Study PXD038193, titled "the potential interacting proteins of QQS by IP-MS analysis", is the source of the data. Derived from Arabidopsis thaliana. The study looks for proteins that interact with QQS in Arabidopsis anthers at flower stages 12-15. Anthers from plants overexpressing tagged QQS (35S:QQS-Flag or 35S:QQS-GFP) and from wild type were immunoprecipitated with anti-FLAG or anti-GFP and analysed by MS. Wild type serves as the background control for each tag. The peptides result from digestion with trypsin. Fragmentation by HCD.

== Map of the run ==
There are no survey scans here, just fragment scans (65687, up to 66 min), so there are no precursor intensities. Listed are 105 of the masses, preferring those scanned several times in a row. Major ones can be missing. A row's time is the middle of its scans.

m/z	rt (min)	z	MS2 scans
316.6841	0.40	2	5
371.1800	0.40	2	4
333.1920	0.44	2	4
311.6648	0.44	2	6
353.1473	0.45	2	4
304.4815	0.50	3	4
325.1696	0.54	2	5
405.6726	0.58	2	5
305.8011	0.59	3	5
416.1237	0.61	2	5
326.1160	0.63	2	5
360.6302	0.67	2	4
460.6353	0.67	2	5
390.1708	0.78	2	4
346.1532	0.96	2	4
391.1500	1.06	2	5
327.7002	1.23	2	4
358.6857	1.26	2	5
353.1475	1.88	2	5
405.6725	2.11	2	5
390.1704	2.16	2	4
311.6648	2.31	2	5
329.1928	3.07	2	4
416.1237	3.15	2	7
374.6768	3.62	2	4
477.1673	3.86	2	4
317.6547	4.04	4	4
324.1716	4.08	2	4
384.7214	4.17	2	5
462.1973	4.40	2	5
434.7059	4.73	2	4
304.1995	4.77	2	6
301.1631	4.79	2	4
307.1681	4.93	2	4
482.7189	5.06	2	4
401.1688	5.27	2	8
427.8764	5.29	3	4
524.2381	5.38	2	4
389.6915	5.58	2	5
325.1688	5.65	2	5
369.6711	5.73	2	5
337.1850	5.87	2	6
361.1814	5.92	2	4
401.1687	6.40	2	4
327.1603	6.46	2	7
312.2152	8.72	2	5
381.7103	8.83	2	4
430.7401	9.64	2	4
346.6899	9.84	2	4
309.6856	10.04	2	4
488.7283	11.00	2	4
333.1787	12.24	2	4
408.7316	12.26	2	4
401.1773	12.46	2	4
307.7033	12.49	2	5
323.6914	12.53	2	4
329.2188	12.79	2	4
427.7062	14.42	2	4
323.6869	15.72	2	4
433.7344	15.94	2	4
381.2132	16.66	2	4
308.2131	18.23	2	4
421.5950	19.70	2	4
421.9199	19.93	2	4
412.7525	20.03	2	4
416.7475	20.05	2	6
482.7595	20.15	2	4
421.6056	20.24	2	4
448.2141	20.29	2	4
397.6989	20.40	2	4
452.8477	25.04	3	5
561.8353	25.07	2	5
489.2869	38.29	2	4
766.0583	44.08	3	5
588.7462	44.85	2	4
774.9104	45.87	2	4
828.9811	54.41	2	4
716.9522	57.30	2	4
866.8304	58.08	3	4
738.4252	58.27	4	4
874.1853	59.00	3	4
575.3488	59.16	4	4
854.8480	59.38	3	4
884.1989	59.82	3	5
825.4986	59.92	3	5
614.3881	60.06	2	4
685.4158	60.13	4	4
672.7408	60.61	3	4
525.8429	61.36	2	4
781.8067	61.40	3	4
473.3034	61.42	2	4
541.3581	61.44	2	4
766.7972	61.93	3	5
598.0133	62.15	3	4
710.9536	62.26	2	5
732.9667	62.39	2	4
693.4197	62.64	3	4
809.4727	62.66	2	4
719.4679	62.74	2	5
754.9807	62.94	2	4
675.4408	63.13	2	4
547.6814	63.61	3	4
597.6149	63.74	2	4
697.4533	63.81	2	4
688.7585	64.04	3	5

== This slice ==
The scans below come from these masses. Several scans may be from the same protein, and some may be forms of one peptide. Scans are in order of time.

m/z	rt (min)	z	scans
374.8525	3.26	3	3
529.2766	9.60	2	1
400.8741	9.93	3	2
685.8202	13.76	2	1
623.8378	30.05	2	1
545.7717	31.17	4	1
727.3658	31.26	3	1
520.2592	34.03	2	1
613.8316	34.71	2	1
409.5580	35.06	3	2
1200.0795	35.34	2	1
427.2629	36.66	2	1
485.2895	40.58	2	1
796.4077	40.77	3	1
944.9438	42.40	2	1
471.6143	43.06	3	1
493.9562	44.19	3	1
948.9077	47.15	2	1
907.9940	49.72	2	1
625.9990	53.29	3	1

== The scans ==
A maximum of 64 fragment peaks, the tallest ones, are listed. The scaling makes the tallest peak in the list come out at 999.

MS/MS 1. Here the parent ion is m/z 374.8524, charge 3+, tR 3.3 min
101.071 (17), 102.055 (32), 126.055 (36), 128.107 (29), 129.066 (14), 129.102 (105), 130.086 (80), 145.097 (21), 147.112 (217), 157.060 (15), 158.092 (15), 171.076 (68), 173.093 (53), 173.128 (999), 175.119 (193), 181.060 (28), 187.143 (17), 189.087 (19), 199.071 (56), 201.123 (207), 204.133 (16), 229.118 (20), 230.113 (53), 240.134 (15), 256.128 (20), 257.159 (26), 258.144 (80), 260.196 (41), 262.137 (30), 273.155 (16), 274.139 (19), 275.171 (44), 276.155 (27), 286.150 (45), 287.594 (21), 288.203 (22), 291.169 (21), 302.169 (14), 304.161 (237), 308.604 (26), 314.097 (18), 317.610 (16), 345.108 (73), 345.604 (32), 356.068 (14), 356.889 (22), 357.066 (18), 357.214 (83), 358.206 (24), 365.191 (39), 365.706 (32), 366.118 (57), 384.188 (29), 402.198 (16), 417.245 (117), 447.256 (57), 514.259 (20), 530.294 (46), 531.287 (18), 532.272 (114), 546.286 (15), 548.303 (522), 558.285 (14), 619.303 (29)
Top candidate: LNFESDNVGK
Certainty: high
Peak assignments:
* 147.112 = y1
* 204.133 = y2
* 417.245 = y4
* 532.272 = y5
* 619.303 = y6
* 129.102 = y1-H2O
* 130.086 = y1-NH3
* 514.259 = y5-H2O
* 102.055 = E immonium

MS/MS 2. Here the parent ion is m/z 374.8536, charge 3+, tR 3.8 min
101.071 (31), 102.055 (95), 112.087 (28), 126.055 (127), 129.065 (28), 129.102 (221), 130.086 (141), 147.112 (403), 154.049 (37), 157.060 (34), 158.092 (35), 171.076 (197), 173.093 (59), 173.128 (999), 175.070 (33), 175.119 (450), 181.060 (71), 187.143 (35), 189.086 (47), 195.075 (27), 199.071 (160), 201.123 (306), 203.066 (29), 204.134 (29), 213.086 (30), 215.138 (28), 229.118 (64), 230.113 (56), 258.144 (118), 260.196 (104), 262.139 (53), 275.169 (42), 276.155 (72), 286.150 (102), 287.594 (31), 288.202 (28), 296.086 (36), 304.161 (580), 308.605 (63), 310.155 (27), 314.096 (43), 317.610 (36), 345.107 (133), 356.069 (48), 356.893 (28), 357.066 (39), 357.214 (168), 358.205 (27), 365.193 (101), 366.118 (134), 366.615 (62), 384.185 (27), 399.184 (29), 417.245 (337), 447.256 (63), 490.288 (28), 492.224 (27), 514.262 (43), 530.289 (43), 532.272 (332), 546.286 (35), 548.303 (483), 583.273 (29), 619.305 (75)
The same precursor as scan 1. The peaks in common include that scan's y1, y2, y4, y5 and y6.
Top candidate: LNFESDNVGK
Certainty: high
Peak assignments:
* 147.112 = y1
* 204.134 = y2
* 417.245 = y4
* 532.272 = y5
* 619.305 = y6
* 310.155 = y6++
* 129.102 = y1-H2O
* 130.086 = y1-NH3
* 514.262 = y5-H2O
* 102.055 = E immonium

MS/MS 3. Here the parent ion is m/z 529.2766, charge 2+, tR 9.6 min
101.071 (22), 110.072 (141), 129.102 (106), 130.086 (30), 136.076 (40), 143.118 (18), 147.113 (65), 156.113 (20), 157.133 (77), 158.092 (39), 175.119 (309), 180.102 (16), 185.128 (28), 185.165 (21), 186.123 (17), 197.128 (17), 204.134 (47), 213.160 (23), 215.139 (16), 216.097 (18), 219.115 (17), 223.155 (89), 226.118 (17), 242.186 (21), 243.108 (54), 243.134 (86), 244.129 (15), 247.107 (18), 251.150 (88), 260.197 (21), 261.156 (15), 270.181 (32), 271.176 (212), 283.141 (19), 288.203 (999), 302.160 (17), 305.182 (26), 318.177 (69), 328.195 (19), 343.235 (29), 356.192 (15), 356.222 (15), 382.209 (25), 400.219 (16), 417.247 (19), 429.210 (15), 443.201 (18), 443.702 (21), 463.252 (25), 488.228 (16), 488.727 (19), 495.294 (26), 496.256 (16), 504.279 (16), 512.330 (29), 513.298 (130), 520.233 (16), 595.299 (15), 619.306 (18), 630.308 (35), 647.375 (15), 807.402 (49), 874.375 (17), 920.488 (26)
Top candidate: HLC[Carbamidomethyl]AISATGK
Certainty: high
Peak assignments:
* 147.113 = y1
* 204.134 = y2
* 305.182 = y3
* 463.252 = y5
* 647.375 = y7
* 807.402 = y8
* 920.488 = y9
* 251.150 = b2
* 595.299 = b5
* 129.102 = y1-H2O
* 130.086 = y1-NH3
* 186.123 = y2-H2O
* 223.155 = a2
* 110.072 = H immonium

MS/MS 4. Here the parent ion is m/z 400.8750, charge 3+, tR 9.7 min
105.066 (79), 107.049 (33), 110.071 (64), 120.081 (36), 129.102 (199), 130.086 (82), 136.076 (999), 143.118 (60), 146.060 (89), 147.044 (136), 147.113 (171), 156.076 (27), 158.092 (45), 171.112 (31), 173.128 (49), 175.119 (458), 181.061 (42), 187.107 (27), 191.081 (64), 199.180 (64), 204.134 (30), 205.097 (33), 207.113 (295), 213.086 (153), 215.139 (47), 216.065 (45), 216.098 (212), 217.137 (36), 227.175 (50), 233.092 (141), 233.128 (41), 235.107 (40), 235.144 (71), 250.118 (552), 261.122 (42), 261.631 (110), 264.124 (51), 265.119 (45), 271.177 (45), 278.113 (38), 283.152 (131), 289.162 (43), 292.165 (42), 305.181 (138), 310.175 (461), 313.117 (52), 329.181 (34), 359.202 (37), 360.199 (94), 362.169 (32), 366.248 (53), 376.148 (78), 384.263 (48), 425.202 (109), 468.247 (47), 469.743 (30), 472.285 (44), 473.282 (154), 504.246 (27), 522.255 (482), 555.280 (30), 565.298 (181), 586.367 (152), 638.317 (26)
Top candidate: YVNNTHLSPR
Certainty: very high
Peak assignments:
* 175.119 = y1
* 359.202 = y3
* 472.285 = y4
* 305.181 = y5++
* 469.743 = y8++
* 158.092 = y1-NH3
* 235.144 = a2
* 110.071 = H immonium
* 136.076 = Y immonium

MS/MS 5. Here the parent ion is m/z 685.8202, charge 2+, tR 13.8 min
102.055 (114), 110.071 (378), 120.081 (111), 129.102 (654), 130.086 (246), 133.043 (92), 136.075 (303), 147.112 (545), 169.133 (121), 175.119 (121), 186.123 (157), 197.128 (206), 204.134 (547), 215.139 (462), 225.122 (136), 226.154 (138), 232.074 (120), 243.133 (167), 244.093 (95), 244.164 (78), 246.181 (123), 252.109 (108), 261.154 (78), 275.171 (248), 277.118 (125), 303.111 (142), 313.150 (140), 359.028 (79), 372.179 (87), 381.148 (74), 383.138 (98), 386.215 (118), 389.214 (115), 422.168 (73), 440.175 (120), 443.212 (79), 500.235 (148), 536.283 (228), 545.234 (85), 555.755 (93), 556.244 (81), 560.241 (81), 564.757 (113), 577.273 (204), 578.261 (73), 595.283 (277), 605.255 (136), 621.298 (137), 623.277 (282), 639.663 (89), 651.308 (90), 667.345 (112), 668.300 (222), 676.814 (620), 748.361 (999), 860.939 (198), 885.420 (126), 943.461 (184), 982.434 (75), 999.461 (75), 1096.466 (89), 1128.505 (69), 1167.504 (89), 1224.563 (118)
Top candidate: ELENHPDFNAGK
Certainty: very high
Peak assignments:
* 147.112 = y1
* 204.134 = y2
* 275.171 = y3
* 389.214 = y4
* 536.283 = y5
* 651.308 = y6
* 748.361 = y7
* 885.420 = y8
* 443.212 = y8++
* 999.461 = y9
* 500.235 = y9++
* 1128.505 = y10
* 564.757 = y10++
* 621.298 = y11++
* 243.133 = b2
* 372.179 = b3
* 623.277 = b5
* 1096.466 = b9
* 1167.504 = b10
* 129.102 = y1-H2O
* 130.086 = y1-NH3
* 186.123 = y2-H2O
* 555.755 = y10-H2O++
* 556.244 = y10-NH3++
* 1224.563 = y11-NH3
* 225.122 = b2-H2O
* 102.055 = a1
* 215.139 = a2
* 595.283 = a5
* 676.814 = precursor-H2O++
* 244.093 = int. EN
* 252.109 = int. NH
* 381.148 = int. ENH
* 545.234 = int. PDFNA
* 110.071 = H immonium
* 120.081 = F immonium

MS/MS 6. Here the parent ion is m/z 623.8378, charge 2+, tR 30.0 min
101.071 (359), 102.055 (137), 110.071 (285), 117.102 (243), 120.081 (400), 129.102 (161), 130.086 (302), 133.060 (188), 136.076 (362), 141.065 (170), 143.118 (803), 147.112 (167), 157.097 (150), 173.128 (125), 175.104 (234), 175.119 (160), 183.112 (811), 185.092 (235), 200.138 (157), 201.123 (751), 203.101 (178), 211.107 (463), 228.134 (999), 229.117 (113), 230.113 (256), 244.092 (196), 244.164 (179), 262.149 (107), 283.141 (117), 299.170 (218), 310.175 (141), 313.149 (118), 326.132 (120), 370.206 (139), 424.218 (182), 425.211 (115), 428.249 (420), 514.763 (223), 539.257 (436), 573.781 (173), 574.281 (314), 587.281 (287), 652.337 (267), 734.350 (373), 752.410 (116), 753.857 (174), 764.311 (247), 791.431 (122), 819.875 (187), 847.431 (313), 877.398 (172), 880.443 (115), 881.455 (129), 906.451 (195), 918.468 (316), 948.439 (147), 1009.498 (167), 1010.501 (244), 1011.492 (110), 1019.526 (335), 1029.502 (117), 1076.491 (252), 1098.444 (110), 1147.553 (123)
Top candidate: VQLDYTVPSPK
Certainty: very high
Peak assignments:
* 147.112 = y1
* 244.164 = y2
* 428.249 = y4
* 791.431 = y7
* 906.451 = y8
* 1019.526 = y9
* 228.134 = b2
* 129.102 = y1-H2O
* 130.086 = y1-NH3
* 211.107 = b2-NH3
* 200.138 = a2
* 101.071 = Q immonium
* 136.076 = Y immonium
Probable co-eluting peptide: EVDQTFHEEVINYSR, 3+, precursor 622.63. Ions: y1 175.119, b2 229.117, y2 262.149, y3 425.211, y4 539.257, y5 652.337, y7 880.443, y8 1009.498

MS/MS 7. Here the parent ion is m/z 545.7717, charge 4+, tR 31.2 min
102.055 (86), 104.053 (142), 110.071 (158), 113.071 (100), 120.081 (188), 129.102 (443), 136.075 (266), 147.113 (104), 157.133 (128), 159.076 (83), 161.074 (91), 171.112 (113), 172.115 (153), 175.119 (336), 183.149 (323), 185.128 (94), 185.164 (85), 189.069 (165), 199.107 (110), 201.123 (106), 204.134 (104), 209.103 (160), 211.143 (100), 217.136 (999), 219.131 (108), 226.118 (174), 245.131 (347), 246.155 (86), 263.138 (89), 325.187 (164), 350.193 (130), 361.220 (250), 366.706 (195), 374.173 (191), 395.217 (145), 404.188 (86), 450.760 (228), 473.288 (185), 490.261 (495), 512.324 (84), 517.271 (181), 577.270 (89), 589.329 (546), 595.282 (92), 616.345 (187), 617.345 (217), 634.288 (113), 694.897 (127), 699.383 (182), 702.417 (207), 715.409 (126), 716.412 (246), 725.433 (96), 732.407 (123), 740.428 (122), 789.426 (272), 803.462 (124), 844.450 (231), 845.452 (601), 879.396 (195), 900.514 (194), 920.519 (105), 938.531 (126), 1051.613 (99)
Top candidate: AHGVETVDSSHFITPENIAR
Certainty: high
Peak assignments:
* 175.119 = y1
* 246.155 = y2
* 473.288 = y4
* 699.383 = y6
* 350.193 = y6++
* 209.103 = b2
* 595.282 = b6
* 374.173 = b11+++
* 634.288 = b12++
* 577.270 = b6-H2O
* 102.055 = E immonium
* 110.071 = H immonium
* 120.081 = F immonium

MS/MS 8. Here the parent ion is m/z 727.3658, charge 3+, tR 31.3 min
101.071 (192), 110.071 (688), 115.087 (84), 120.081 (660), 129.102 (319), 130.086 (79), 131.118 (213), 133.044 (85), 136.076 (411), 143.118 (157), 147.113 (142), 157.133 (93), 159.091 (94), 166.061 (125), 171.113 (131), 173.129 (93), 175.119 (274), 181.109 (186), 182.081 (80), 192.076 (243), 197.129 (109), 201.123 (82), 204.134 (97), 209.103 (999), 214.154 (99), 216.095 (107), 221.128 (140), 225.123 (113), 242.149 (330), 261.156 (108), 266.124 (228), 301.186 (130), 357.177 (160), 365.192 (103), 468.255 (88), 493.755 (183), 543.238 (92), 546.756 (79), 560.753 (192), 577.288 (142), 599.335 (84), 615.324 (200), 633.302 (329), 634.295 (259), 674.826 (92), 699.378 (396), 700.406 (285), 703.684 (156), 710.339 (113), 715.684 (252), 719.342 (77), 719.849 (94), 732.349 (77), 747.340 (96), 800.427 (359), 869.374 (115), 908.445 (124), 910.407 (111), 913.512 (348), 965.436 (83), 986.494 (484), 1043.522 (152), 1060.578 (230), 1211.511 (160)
Same neutral mass as scan 7, in a different charge state and at about the same time. The peaks in common include that scan's b2, b12++, y1 and y6.
Top candidate: AHGVETVDSSHFITPENIAR
Certainty: high
Peak assignments:
* 175.119 = y1
* 699.378 = y6
* 800.427 = y7
* 913.512 = y8
* 1060.578 = y9
* 908.445 = y16++
* 986.494 = y18++
* 703.684 = y19+++
* 209.103 = b2
* 266.124 = b3
* 365.192 = b4
* 560.753 = b11++
* 634.295 = b12++
* 965.436 = b10-H2O
* 732.349 = b14-H2O++
* 181.109 = a2
* 173.129 = int. TV-CO
* 201.123 = int. TV
* 357.177 = int. ENI
* 110.071 = H immonium
* 120.081 = F immonium

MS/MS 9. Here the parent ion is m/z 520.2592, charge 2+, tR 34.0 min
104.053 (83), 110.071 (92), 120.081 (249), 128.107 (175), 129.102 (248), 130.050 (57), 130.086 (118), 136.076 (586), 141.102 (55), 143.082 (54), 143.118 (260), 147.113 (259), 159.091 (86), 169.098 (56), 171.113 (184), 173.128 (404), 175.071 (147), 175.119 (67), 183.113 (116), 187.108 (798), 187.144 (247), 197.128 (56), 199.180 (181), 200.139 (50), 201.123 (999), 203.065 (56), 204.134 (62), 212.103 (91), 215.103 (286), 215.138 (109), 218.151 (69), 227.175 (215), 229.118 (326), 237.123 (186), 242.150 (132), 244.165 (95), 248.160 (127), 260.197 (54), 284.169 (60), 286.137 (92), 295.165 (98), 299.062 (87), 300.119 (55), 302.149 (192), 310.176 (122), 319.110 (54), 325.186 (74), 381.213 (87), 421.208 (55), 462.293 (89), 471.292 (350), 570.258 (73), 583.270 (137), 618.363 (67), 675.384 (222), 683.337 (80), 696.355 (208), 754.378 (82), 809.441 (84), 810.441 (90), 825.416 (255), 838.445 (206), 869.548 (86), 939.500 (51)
Top candidate: DVAALMEYK
Certainty: very high
Peak assignments:
* 147.113 = y1
* 310.176 = y2
* 570.258 = y4
* 683.337 = y5
* 754.378 = y6
* 825.416 = y7
* 215.103 = b2
* 286.137 = b3
* 129.102 = y1-H2O
* 130.086 = y1-NH3
* 421.208 = y3-H2O
* 187.108 = a2
* 242.150 = int. VAA
* 104.053 = M immonium
* 136.076 = Y immonium

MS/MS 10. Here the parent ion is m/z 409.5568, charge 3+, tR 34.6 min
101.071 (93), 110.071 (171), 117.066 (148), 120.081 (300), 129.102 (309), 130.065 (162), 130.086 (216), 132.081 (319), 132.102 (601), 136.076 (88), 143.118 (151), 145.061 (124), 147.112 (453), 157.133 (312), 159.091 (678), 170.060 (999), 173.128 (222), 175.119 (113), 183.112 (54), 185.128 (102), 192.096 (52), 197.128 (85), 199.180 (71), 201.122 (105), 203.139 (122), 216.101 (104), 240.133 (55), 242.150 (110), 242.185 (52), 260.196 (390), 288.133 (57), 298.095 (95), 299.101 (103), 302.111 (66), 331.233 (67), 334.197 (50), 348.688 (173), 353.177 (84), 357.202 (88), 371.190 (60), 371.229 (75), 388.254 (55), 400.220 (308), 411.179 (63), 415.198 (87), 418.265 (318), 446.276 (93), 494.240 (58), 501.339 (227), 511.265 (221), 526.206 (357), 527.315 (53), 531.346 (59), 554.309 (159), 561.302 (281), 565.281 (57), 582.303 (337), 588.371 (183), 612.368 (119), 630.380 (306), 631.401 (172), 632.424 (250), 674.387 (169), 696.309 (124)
Top candidate: HC[Carbamidomethyl]LDLGISALK
Certainty: very high
Peak assignments:
* 147.112 = y1
* 260.196 = y2
* 331.233 = y3
* 418.265 = y4
* 531.346 = y5
* 588.371 = y6
* 298.095 = b2
* 411.179 = b3
* 526.206 = b4
* 696.309 = b6
* 129.102 = y1-H2O
* 130.086 = y1-NH3
* 242.185 = y2-H2O
* 201.122 = y4-NH3++
* 371.229 = int. LGIS
* 110.071 = H immonium

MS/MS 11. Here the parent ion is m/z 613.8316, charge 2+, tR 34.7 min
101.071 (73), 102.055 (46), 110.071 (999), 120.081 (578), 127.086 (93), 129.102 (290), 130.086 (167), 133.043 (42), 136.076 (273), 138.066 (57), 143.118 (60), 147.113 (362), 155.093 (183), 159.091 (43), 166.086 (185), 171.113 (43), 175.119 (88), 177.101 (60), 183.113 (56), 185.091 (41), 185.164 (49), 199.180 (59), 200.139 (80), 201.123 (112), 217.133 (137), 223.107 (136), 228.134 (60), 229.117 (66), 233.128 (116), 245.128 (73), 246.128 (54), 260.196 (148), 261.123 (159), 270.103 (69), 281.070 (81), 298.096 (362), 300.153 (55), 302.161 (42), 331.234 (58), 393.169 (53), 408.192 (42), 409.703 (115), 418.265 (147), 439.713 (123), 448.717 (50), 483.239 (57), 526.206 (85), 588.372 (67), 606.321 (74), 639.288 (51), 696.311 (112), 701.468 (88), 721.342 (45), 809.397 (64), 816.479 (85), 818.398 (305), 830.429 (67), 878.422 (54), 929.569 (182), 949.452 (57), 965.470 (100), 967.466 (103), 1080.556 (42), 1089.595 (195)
Same neutral mass as scan 10, at another charge and at about the same time. Recurring here: that scan's b2, b4, b6, y1, y2, y3, y4 and y6.
Top candidate: HC[Carbamidomethyl]LDLGISALK
Certainty: very high
Peak assignments:
* 147.113 = y1
* 260.196 = y2
* 331.234 = y3
* 418.265 = y4
* 588.372 = y6
* 816.479 = y8
* 929.569 = y9
* 1089.595 = y10
* 298.096 = b2
* 526.206 = b4
* 639.288 = b5
* 696.311 = b6
* 809.397 = b7
* 448.717 = b8++
* 967.466 = b9
* 1080.556 = b10
* 129.102 = y1-H2O
* 130.086 = y1-NH3
* 393.169 = b3-H2O
* 878.422 = b8-H2O
* 439.713 = b8-H2O++
* 949.452 = b9-H2O
* 270.103 = a2
* 143.118 = int. LG-CO
* 171.113 = int. LG
* 183.113 = int. IS-H2O
* 201.123 = int. IS
* 229.117 = int. LD
* 110.071 = H immonium
* 133.043 = C(cam) immonium
Probable co-eluting peptide: YPFPDLSSSGR, 2+, precursor 613.29. Ions: y1 175.119, b2 261.123, b3 408.192, y6 606.321, y7 721.342, y8 818.398, y9 965.470

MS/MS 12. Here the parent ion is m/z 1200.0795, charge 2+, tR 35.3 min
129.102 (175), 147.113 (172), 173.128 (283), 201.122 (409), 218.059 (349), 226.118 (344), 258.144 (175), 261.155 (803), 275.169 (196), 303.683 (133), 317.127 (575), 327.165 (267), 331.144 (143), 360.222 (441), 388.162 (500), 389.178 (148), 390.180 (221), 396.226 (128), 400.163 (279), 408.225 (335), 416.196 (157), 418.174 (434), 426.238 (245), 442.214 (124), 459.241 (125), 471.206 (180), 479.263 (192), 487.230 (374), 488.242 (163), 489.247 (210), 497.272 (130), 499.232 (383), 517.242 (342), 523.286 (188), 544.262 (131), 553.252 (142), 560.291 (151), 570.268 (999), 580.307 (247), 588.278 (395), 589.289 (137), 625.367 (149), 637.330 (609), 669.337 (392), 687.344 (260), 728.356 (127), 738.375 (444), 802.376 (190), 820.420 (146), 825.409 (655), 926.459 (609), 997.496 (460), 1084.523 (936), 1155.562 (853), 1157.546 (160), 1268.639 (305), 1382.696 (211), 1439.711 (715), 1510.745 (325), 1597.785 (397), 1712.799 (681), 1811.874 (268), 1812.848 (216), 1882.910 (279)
Top candidate: TVGC[Carbamidomethyl]VAVDSAGNLASATSTGGYVNK
Certainty: very high
Peak assignments:
* 147.113 = y1
* 261.155 = y2
* 360.222 = y3
* 523.286 = y4
* 580.307 = y5
* 637.330 = y6
* 738.375 = y7
* 825.409 = y8
* 926.459 = y9
* 997.496 = y10
* 1084.523 = y11
* 1155.562 = y12
* 1268.639 = y13
* 1382.696 = y14
* 1439.711 = y15
* 1510.745 = y16
* 1597.785 = y17
* 1712.799 = y18
* 1811.874 = y19
* 1882.910 = y20
* 201.122 = b2
* 258.144 = b3
* 418.174 = b4
* 517.242 = b5
* 588.278 = b6
* 687.344 = b7
* 802.376 = b8
* 129.102 = y1-H2O
* 400.163 = b4-H2O
* 499.232 = b5-H2O
* 570.268 = b6-H2O
* 669.337 = b7-H2O
* 173.128 = a2
* 390.180 = a4
* 489.247 = a5
* 218.059 = int. GC[Carbamidomethyl]
* 317.127 = int. VGC[Carbamidomethyl]
* 331.144 = int. C[Carbamidomethyl]VA
* 388.162 = int. GC[Carbamidomethyl]VA
* 416.196 = int. VGC[Carbamidomethyl]V

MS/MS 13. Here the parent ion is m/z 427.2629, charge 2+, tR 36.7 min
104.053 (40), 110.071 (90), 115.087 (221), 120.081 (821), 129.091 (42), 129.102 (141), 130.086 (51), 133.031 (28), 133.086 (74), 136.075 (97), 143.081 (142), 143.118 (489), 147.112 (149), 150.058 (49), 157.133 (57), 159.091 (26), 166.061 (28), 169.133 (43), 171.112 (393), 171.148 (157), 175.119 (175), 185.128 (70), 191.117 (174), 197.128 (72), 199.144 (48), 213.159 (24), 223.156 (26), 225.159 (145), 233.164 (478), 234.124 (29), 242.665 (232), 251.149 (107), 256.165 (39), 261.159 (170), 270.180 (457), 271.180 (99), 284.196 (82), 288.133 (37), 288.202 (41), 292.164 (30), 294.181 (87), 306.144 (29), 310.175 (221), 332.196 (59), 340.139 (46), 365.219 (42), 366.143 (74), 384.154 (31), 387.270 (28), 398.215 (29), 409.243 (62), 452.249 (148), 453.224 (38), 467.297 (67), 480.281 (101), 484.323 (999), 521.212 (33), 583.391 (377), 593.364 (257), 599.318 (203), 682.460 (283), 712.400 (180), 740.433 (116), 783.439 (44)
Top candidate: LFLAVYK
Certainty: high
Peak assignments:
* 147.112 = y1
* 310.175 = y2
* 409.243 = y3
* 480.281 = y4
* 593.364 = y5
* 740.433 = y6
* 261.159 = b2
* 129.102 = y1-H2O
* 130.086 = y1-NH3
* 292.164 = y2-H2O
* 233.164 = a2
* 284.196 = int. LAV
* 332.196 = int. FLA
* 120.081 = F immonium
* 136.075 = Y immonium

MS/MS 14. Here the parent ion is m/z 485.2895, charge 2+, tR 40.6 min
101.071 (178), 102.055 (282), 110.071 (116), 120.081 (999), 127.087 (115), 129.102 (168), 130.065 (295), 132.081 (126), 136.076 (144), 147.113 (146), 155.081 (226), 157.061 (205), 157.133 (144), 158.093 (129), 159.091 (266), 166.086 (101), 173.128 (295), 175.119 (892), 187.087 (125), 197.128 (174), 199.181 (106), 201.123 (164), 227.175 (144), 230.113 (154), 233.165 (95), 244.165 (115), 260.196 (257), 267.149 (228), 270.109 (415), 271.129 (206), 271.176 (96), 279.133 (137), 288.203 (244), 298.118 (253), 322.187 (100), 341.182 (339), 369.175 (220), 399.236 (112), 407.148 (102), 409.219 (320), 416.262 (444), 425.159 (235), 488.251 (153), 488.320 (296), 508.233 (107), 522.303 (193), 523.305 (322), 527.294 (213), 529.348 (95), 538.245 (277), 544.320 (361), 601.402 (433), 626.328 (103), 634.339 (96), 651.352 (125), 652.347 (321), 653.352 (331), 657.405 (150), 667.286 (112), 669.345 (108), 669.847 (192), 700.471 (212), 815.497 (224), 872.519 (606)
Top candidate: PGDVISLLR
Certainty: high
Peak assignments:
* 175.119 = y1
* 288.203 = y2
* 488.320 = y4
* 601.402 = y5
* 700.471 = y6
* 815.497 = y7
* 872.519 = y8
* 155.081 = b2
* 270.109 = b3
* 369.175 = b4
* 158.093 = y1-NH3
* 271.176 = y2-NH3
* 127.087 = a2
* 341.182 = a4

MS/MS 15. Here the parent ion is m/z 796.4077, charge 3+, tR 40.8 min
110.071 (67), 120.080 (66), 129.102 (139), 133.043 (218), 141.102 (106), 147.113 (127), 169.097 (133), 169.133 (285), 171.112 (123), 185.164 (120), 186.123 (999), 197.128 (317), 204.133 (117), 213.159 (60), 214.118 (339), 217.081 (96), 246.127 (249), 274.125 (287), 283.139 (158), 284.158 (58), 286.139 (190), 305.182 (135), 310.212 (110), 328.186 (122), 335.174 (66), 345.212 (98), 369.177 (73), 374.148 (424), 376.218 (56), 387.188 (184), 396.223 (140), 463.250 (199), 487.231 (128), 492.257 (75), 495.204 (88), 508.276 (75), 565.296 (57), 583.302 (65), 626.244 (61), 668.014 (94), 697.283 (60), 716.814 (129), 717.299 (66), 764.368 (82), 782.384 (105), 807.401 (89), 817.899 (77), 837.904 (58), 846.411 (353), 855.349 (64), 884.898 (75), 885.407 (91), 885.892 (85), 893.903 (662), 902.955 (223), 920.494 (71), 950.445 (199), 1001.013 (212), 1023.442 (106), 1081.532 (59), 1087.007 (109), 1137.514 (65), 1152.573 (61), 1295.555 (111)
Compared with scan 3, this peptide measures about 1329.66 Da heavier. Shared peaks include that scan's y1, y2, y3, y5 and y8.
Top candidate: IGDTPVIGAGTYANHLC[Carbamidomethyl]AISATGK
Certainty: very high
Peak assignments:
* 147.113 = y1
* 204.133 = y2
* 305.182 = y3
* 376.218 = y4
* 463.250 = y5
* 807.401 = y8
* 782.384 = y15++
* 817.899 = y16++
* 846.411 = y17++
* 902.955 = y18++
* 1001.013 = y20++
* 171.112 = b2
* 286.139 = b3
* 387.188 = b4
* 583.302 = b6
* 129.102 = y1-H2O
* 186.123 = y2-H2O
* 837.904 = y17-NH3++
* 369.177 = b4-H2O
* 565.296 = b6-H2O
* 310.212 = int. PVI
* 110.071 = H immonium
* 133.043 = C(cam) immonium
Probable co-eluting peptide: NVC[Carbamidomethyl]IIPVSAHGTNPASAAMC[Carbamidomethyl]GMK, 3+, precursor 796.04. Ions: b2 214.118, y3 335.174, b3 374.148, b4 487.231, y4 495.204, y5 626.244, y6 697.283, y8 855.349, y10 1023.442, y13 1295.555

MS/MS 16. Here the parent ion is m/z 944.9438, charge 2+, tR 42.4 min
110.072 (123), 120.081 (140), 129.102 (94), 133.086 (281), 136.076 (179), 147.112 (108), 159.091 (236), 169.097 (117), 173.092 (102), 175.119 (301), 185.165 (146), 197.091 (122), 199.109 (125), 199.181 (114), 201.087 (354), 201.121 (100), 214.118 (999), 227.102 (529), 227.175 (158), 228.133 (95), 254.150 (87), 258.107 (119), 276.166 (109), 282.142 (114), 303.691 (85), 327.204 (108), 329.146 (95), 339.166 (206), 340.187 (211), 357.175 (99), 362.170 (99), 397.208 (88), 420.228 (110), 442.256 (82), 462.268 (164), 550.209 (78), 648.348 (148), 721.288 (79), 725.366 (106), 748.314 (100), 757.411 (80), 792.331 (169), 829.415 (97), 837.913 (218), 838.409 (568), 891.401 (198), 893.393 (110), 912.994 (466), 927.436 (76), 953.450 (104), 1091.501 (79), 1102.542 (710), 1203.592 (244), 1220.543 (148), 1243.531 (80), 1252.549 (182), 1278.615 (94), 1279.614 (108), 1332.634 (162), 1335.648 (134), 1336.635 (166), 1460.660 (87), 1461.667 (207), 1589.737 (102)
Top candidate: EAVGAEETPNGWWSVTR
Certainty: very high
Peak assignments:
* 175.119 = y1
* 276.166 = y2
* 462.268 = y4
* 648.348 = y5
* 1102.542 = y9
* 1203.592 = y10
* 1332.634 = y11
* 1461.667 = y12
* 1589.737 = y14
* 201.087 = b2
* 357.175 = b4
* 282.142 = b3-H2O
* 339.166 = b4-H2O
* 173.092 = a2
* 228.133 = int. AVG
* 258.107 = int. GAE
* 159.091 = W immonium

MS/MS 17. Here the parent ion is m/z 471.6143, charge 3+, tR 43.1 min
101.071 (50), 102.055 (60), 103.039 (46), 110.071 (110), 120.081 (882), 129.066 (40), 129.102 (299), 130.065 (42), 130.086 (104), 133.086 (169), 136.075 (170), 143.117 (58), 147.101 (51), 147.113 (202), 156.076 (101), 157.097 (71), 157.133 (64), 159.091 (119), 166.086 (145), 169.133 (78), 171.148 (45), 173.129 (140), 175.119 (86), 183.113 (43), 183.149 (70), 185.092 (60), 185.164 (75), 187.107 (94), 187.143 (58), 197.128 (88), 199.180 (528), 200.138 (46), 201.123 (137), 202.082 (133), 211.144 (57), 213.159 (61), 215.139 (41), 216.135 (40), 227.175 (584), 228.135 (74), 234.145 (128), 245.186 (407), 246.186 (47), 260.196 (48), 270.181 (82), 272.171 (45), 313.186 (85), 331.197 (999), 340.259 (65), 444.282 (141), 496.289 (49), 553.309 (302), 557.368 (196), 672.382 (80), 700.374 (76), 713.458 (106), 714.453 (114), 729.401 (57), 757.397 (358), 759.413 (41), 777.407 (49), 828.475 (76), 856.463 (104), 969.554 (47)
Top candidate: RPLEGFGVLIPSK
Certainty: very high
Peak assignments:
* 147.113 = y1
* 234.145 = y2
* 331.197 = y3
* 444.282 = y4
* 557.368 = y5
* 713.458 = y7
* 496.289 = b4
* 553.309 = b5
* 700.374 = b6
* 757.397 = b7
* 856.463 = b8
* 969.554 = b9
* 129.102 = y1-H2O
* 130.086 = y1-NH3
* 216.135 = y2-H2O
* 313.186 = y3-H2O
* 157.097 = y3-H2O++
* 270.181 = y5-H2O++
* 175.119 = b3-H2O++
* 672.382 = a6
* 729.401 = a7
* 828.475 = a8
* 183.149 = int. PL-CO
* 185.092 = int. PS
* 185.164 = int. VL-CO
* 199.180 = int. LI-CO
* 211.144 = int. PL
* 213.159 = int. VL
* 227.175 = int. LI
* 102.055 = E immonium
* 120.081 = F immonium

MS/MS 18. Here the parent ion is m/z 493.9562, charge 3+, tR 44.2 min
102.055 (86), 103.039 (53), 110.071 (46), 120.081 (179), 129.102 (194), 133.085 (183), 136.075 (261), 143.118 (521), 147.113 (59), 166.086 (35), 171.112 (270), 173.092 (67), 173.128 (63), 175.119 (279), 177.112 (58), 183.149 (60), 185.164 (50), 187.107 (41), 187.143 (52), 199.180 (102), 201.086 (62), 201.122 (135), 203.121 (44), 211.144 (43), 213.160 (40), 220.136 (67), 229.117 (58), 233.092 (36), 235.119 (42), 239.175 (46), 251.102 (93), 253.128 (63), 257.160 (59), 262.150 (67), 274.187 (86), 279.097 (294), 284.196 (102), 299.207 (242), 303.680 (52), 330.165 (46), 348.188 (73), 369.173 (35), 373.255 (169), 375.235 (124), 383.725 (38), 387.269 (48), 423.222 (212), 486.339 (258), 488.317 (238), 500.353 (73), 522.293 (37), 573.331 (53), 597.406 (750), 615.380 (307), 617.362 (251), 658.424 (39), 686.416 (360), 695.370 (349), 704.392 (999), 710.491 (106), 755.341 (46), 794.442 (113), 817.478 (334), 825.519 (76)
Top candidate: SGKPPLDVAELVVR
Certainty: very high
Peak assignments:
* 175.119 = y1
* 274.187 = y2
* 373.255 = y3
* 486.339 = y4
* 615.380 = y5
* 686.416 = y6
* 695.370 = b7
* 348.188 = b7++
* 794.442 = b8
* 257.160 = y2-NH3
* 423.222 = int. PPLD
* 522.293 = int. PPLDV
* 102.055 = E immonium

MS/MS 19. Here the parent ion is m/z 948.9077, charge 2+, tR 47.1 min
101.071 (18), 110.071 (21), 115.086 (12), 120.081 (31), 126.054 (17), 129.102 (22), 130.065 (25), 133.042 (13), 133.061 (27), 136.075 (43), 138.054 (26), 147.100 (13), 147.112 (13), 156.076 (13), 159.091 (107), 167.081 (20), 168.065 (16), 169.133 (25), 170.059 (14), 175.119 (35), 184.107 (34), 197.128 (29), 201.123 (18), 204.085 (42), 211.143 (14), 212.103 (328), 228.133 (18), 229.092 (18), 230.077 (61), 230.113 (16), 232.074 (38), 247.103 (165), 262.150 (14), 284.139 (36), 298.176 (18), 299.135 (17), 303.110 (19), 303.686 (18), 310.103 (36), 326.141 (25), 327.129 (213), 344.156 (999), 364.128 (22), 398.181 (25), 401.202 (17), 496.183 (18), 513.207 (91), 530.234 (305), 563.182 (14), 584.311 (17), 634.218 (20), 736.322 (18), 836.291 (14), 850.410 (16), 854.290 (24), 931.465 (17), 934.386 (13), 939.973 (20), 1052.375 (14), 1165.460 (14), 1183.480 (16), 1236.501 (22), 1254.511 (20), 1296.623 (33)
Top candidate: AC[Carbamidomethyl]ASEDGYSEIAIWPNN
Certainty: very high
Peak assignments:
* 133.061 = y1
* 247.103 = y2
* 344.156 = y3
* 530.234 = y4
* 232.074 = b2
* 303.110 = b3
* 634.218 = b6
* 854.290 = b8
* 1254.511 = b12
* 229.092 = y2-H2O
* 230.077 = y2-NH3
* 327.129 = y3-NH3
* 513.207 = y4-NH3
* 836.291 = b8-H2O
* 1052.375 = b10-H2O
* 1165.460 = b11-H2O
* 1236.501 = b12-H2O
* 184.107 = int. PN-CO
* 212.103 = int. PN
* 284.139 = int. WP
* 398.181 = int. WPN
* 401.202 = int. SEIA
* 133.042 = C(cam) immonium
* 136.075 = Y immonium
* 159.091 = W immonium

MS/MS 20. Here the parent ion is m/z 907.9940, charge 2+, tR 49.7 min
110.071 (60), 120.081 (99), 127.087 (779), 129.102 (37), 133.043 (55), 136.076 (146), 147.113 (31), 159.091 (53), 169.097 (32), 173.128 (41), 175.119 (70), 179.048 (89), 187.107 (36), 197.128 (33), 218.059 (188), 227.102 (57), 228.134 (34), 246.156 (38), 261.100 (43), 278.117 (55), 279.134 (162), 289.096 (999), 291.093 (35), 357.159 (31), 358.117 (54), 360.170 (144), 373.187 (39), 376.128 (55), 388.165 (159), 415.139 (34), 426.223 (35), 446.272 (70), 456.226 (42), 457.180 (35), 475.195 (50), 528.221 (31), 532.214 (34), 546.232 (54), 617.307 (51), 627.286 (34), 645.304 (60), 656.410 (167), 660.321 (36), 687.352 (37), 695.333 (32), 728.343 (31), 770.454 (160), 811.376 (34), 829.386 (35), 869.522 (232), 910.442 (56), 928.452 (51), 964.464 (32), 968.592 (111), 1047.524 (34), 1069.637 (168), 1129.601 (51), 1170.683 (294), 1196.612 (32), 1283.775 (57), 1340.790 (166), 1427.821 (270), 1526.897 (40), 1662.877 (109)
Top candidate: C[Carbamidomethyl]GAVSGLTTVVNPISLAR
Certainty: very high
Peak assignments:
* 175.119 = y1
* 246.156 = y2
* 446.272 = y4
* 656.410 = y6
* 770.454 = y7
* 869.522 = y8
* 968.592 = y9
* 1069.637 = y10
* 1170.683 = y11
* 1283.775 = y12
* 1340.790 = y13
* 1427.821 = y14
* 1526.897 = y15
* 218.059 = b2
* 289.096 = b3
* 388.165 = b4
* 475.195 = b5
* 532.214 = b6
* 645.304 = b7
* 627.286 = b7-H2O
* 728.343 = b8-H2O
* 829.386 = b9-H2O
* 928.452 = b10-H2O
* 133.043 = a1
* 261.100 = a3
* 360.170 = a4
* 617.307 = a7
* 169.097 = int. VS-H2O
* 187.107 = int. VS
* 228.134 = int. GAV

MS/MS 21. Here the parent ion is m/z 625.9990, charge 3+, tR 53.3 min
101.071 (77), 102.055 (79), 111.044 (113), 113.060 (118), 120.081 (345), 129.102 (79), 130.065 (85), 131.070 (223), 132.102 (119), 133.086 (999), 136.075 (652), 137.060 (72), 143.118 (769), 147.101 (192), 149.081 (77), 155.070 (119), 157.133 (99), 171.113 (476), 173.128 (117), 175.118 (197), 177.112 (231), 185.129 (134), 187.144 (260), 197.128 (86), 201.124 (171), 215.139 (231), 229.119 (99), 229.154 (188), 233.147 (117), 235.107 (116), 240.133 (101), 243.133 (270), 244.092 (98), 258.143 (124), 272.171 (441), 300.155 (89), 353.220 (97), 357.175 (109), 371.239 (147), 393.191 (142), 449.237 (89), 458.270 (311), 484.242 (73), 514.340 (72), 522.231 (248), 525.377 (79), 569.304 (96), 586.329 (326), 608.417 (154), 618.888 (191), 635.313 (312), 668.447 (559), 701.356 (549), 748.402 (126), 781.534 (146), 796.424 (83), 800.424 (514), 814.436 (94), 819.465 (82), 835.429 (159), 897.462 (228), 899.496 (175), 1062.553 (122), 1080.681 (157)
Top candidate: GLSLTEAAAYVVDQSVPR
Certainty: very high
Peak assignments:
* 175.118 = y1
* 272.171 = y2
* 371.239 = y3
* 458.270 = y4
* 586.329 = y5
* 701.356 = y6
* 800.424 = y7
* 899.496 = y8
* 1062.553 = y9
* 171.113 = b2
* 258.143 = b3
* 814.436 = b9
* 569.304 = y5-NH3
* 240.133 = b3-H2O
* 353.220 = b4-H2O
* 796.424 = b9-H2O
* 143.118 = a2
* 101.071 = Q immonium
* 102.055 = E immonium
* 136.075 = Y immonium

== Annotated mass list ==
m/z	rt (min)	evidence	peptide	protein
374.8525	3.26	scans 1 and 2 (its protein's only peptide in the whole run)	LNFESDNVGK	F-box domain-containing protein (A0A5S9XL09) (rests on one peptide)
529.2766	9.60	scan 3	HLC[Carbamidomethyl]AISATGK	At5g08100
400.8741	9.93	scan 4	YVNNTHLSPR	MJC20.7
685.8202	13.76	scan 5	ELENHPDFNAGK	At5g08100
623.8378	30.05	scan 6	VQLDYTVPSPK	At5g08100
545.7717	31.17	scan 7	AHGVETVDSSHFITPENIAR	At5g08100
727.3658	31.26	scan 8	AHGVETVDSSHFITPENIAR	At5g08100
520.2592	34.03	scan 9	DVAALMEYK	At5g08100
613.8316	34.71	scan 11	HC[Carbamidomethyl]LDLGISALK	At5g08100
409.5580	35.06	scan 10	HC[Carbamidomethyl]LDLGISALK	At5g08100
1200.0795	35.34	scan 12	TVGC[Carbamidomethyl]VAVDSAGNLASATSTGGYVNK	At5g08100
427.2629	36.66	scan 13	LFLAVYK	MJC20.7 (or a close relative)
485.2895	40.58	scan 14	PGDVISLLR	-
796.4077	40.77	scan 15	IGDTPVIGAGTYANHLC[Carbamidomethyl]AISATGK	At5g08100
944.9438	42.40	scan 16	EAVGAEETPNGWWSVTR	GRV2
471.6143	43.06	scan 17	RPLEGFGVLIPSK	PPOX2
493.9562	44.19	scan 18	SGKPPLDVAELVVR	At5g08100
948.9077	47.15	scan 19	AC[Carbamidomethyl]ASEDGYSEIAIWPNN	At5g08100
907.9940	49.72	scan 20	C[Carbamidomethyl]GAVSGLTTVVNPISLAR	At5g08100
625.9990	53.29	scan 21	GLSLTEAAAYVVDQSVPR	At5g08100

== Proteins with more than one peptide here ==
- Scans 3, 5, 6, 7, 8, 9, 10, 11, 12, 15, 18, 19, 20 and 21: 12 peptides of Isoaspartyl peptidase/L-asparaginase 1 (At5g08100, P50287). These scans cover residues 33-69, 93-110, 132-151, 161-171, 183-207, 212-235, 247-273 and 299-315 of its 315 residues.
- Scans 4 and 13: 2 peptides of Metal-dependent protein hydrolase (MJC20.7, F4K000). These scans cover residues 161-167 and 191-200 of its 373 residues. 1 of the peptides could also come from a close relative.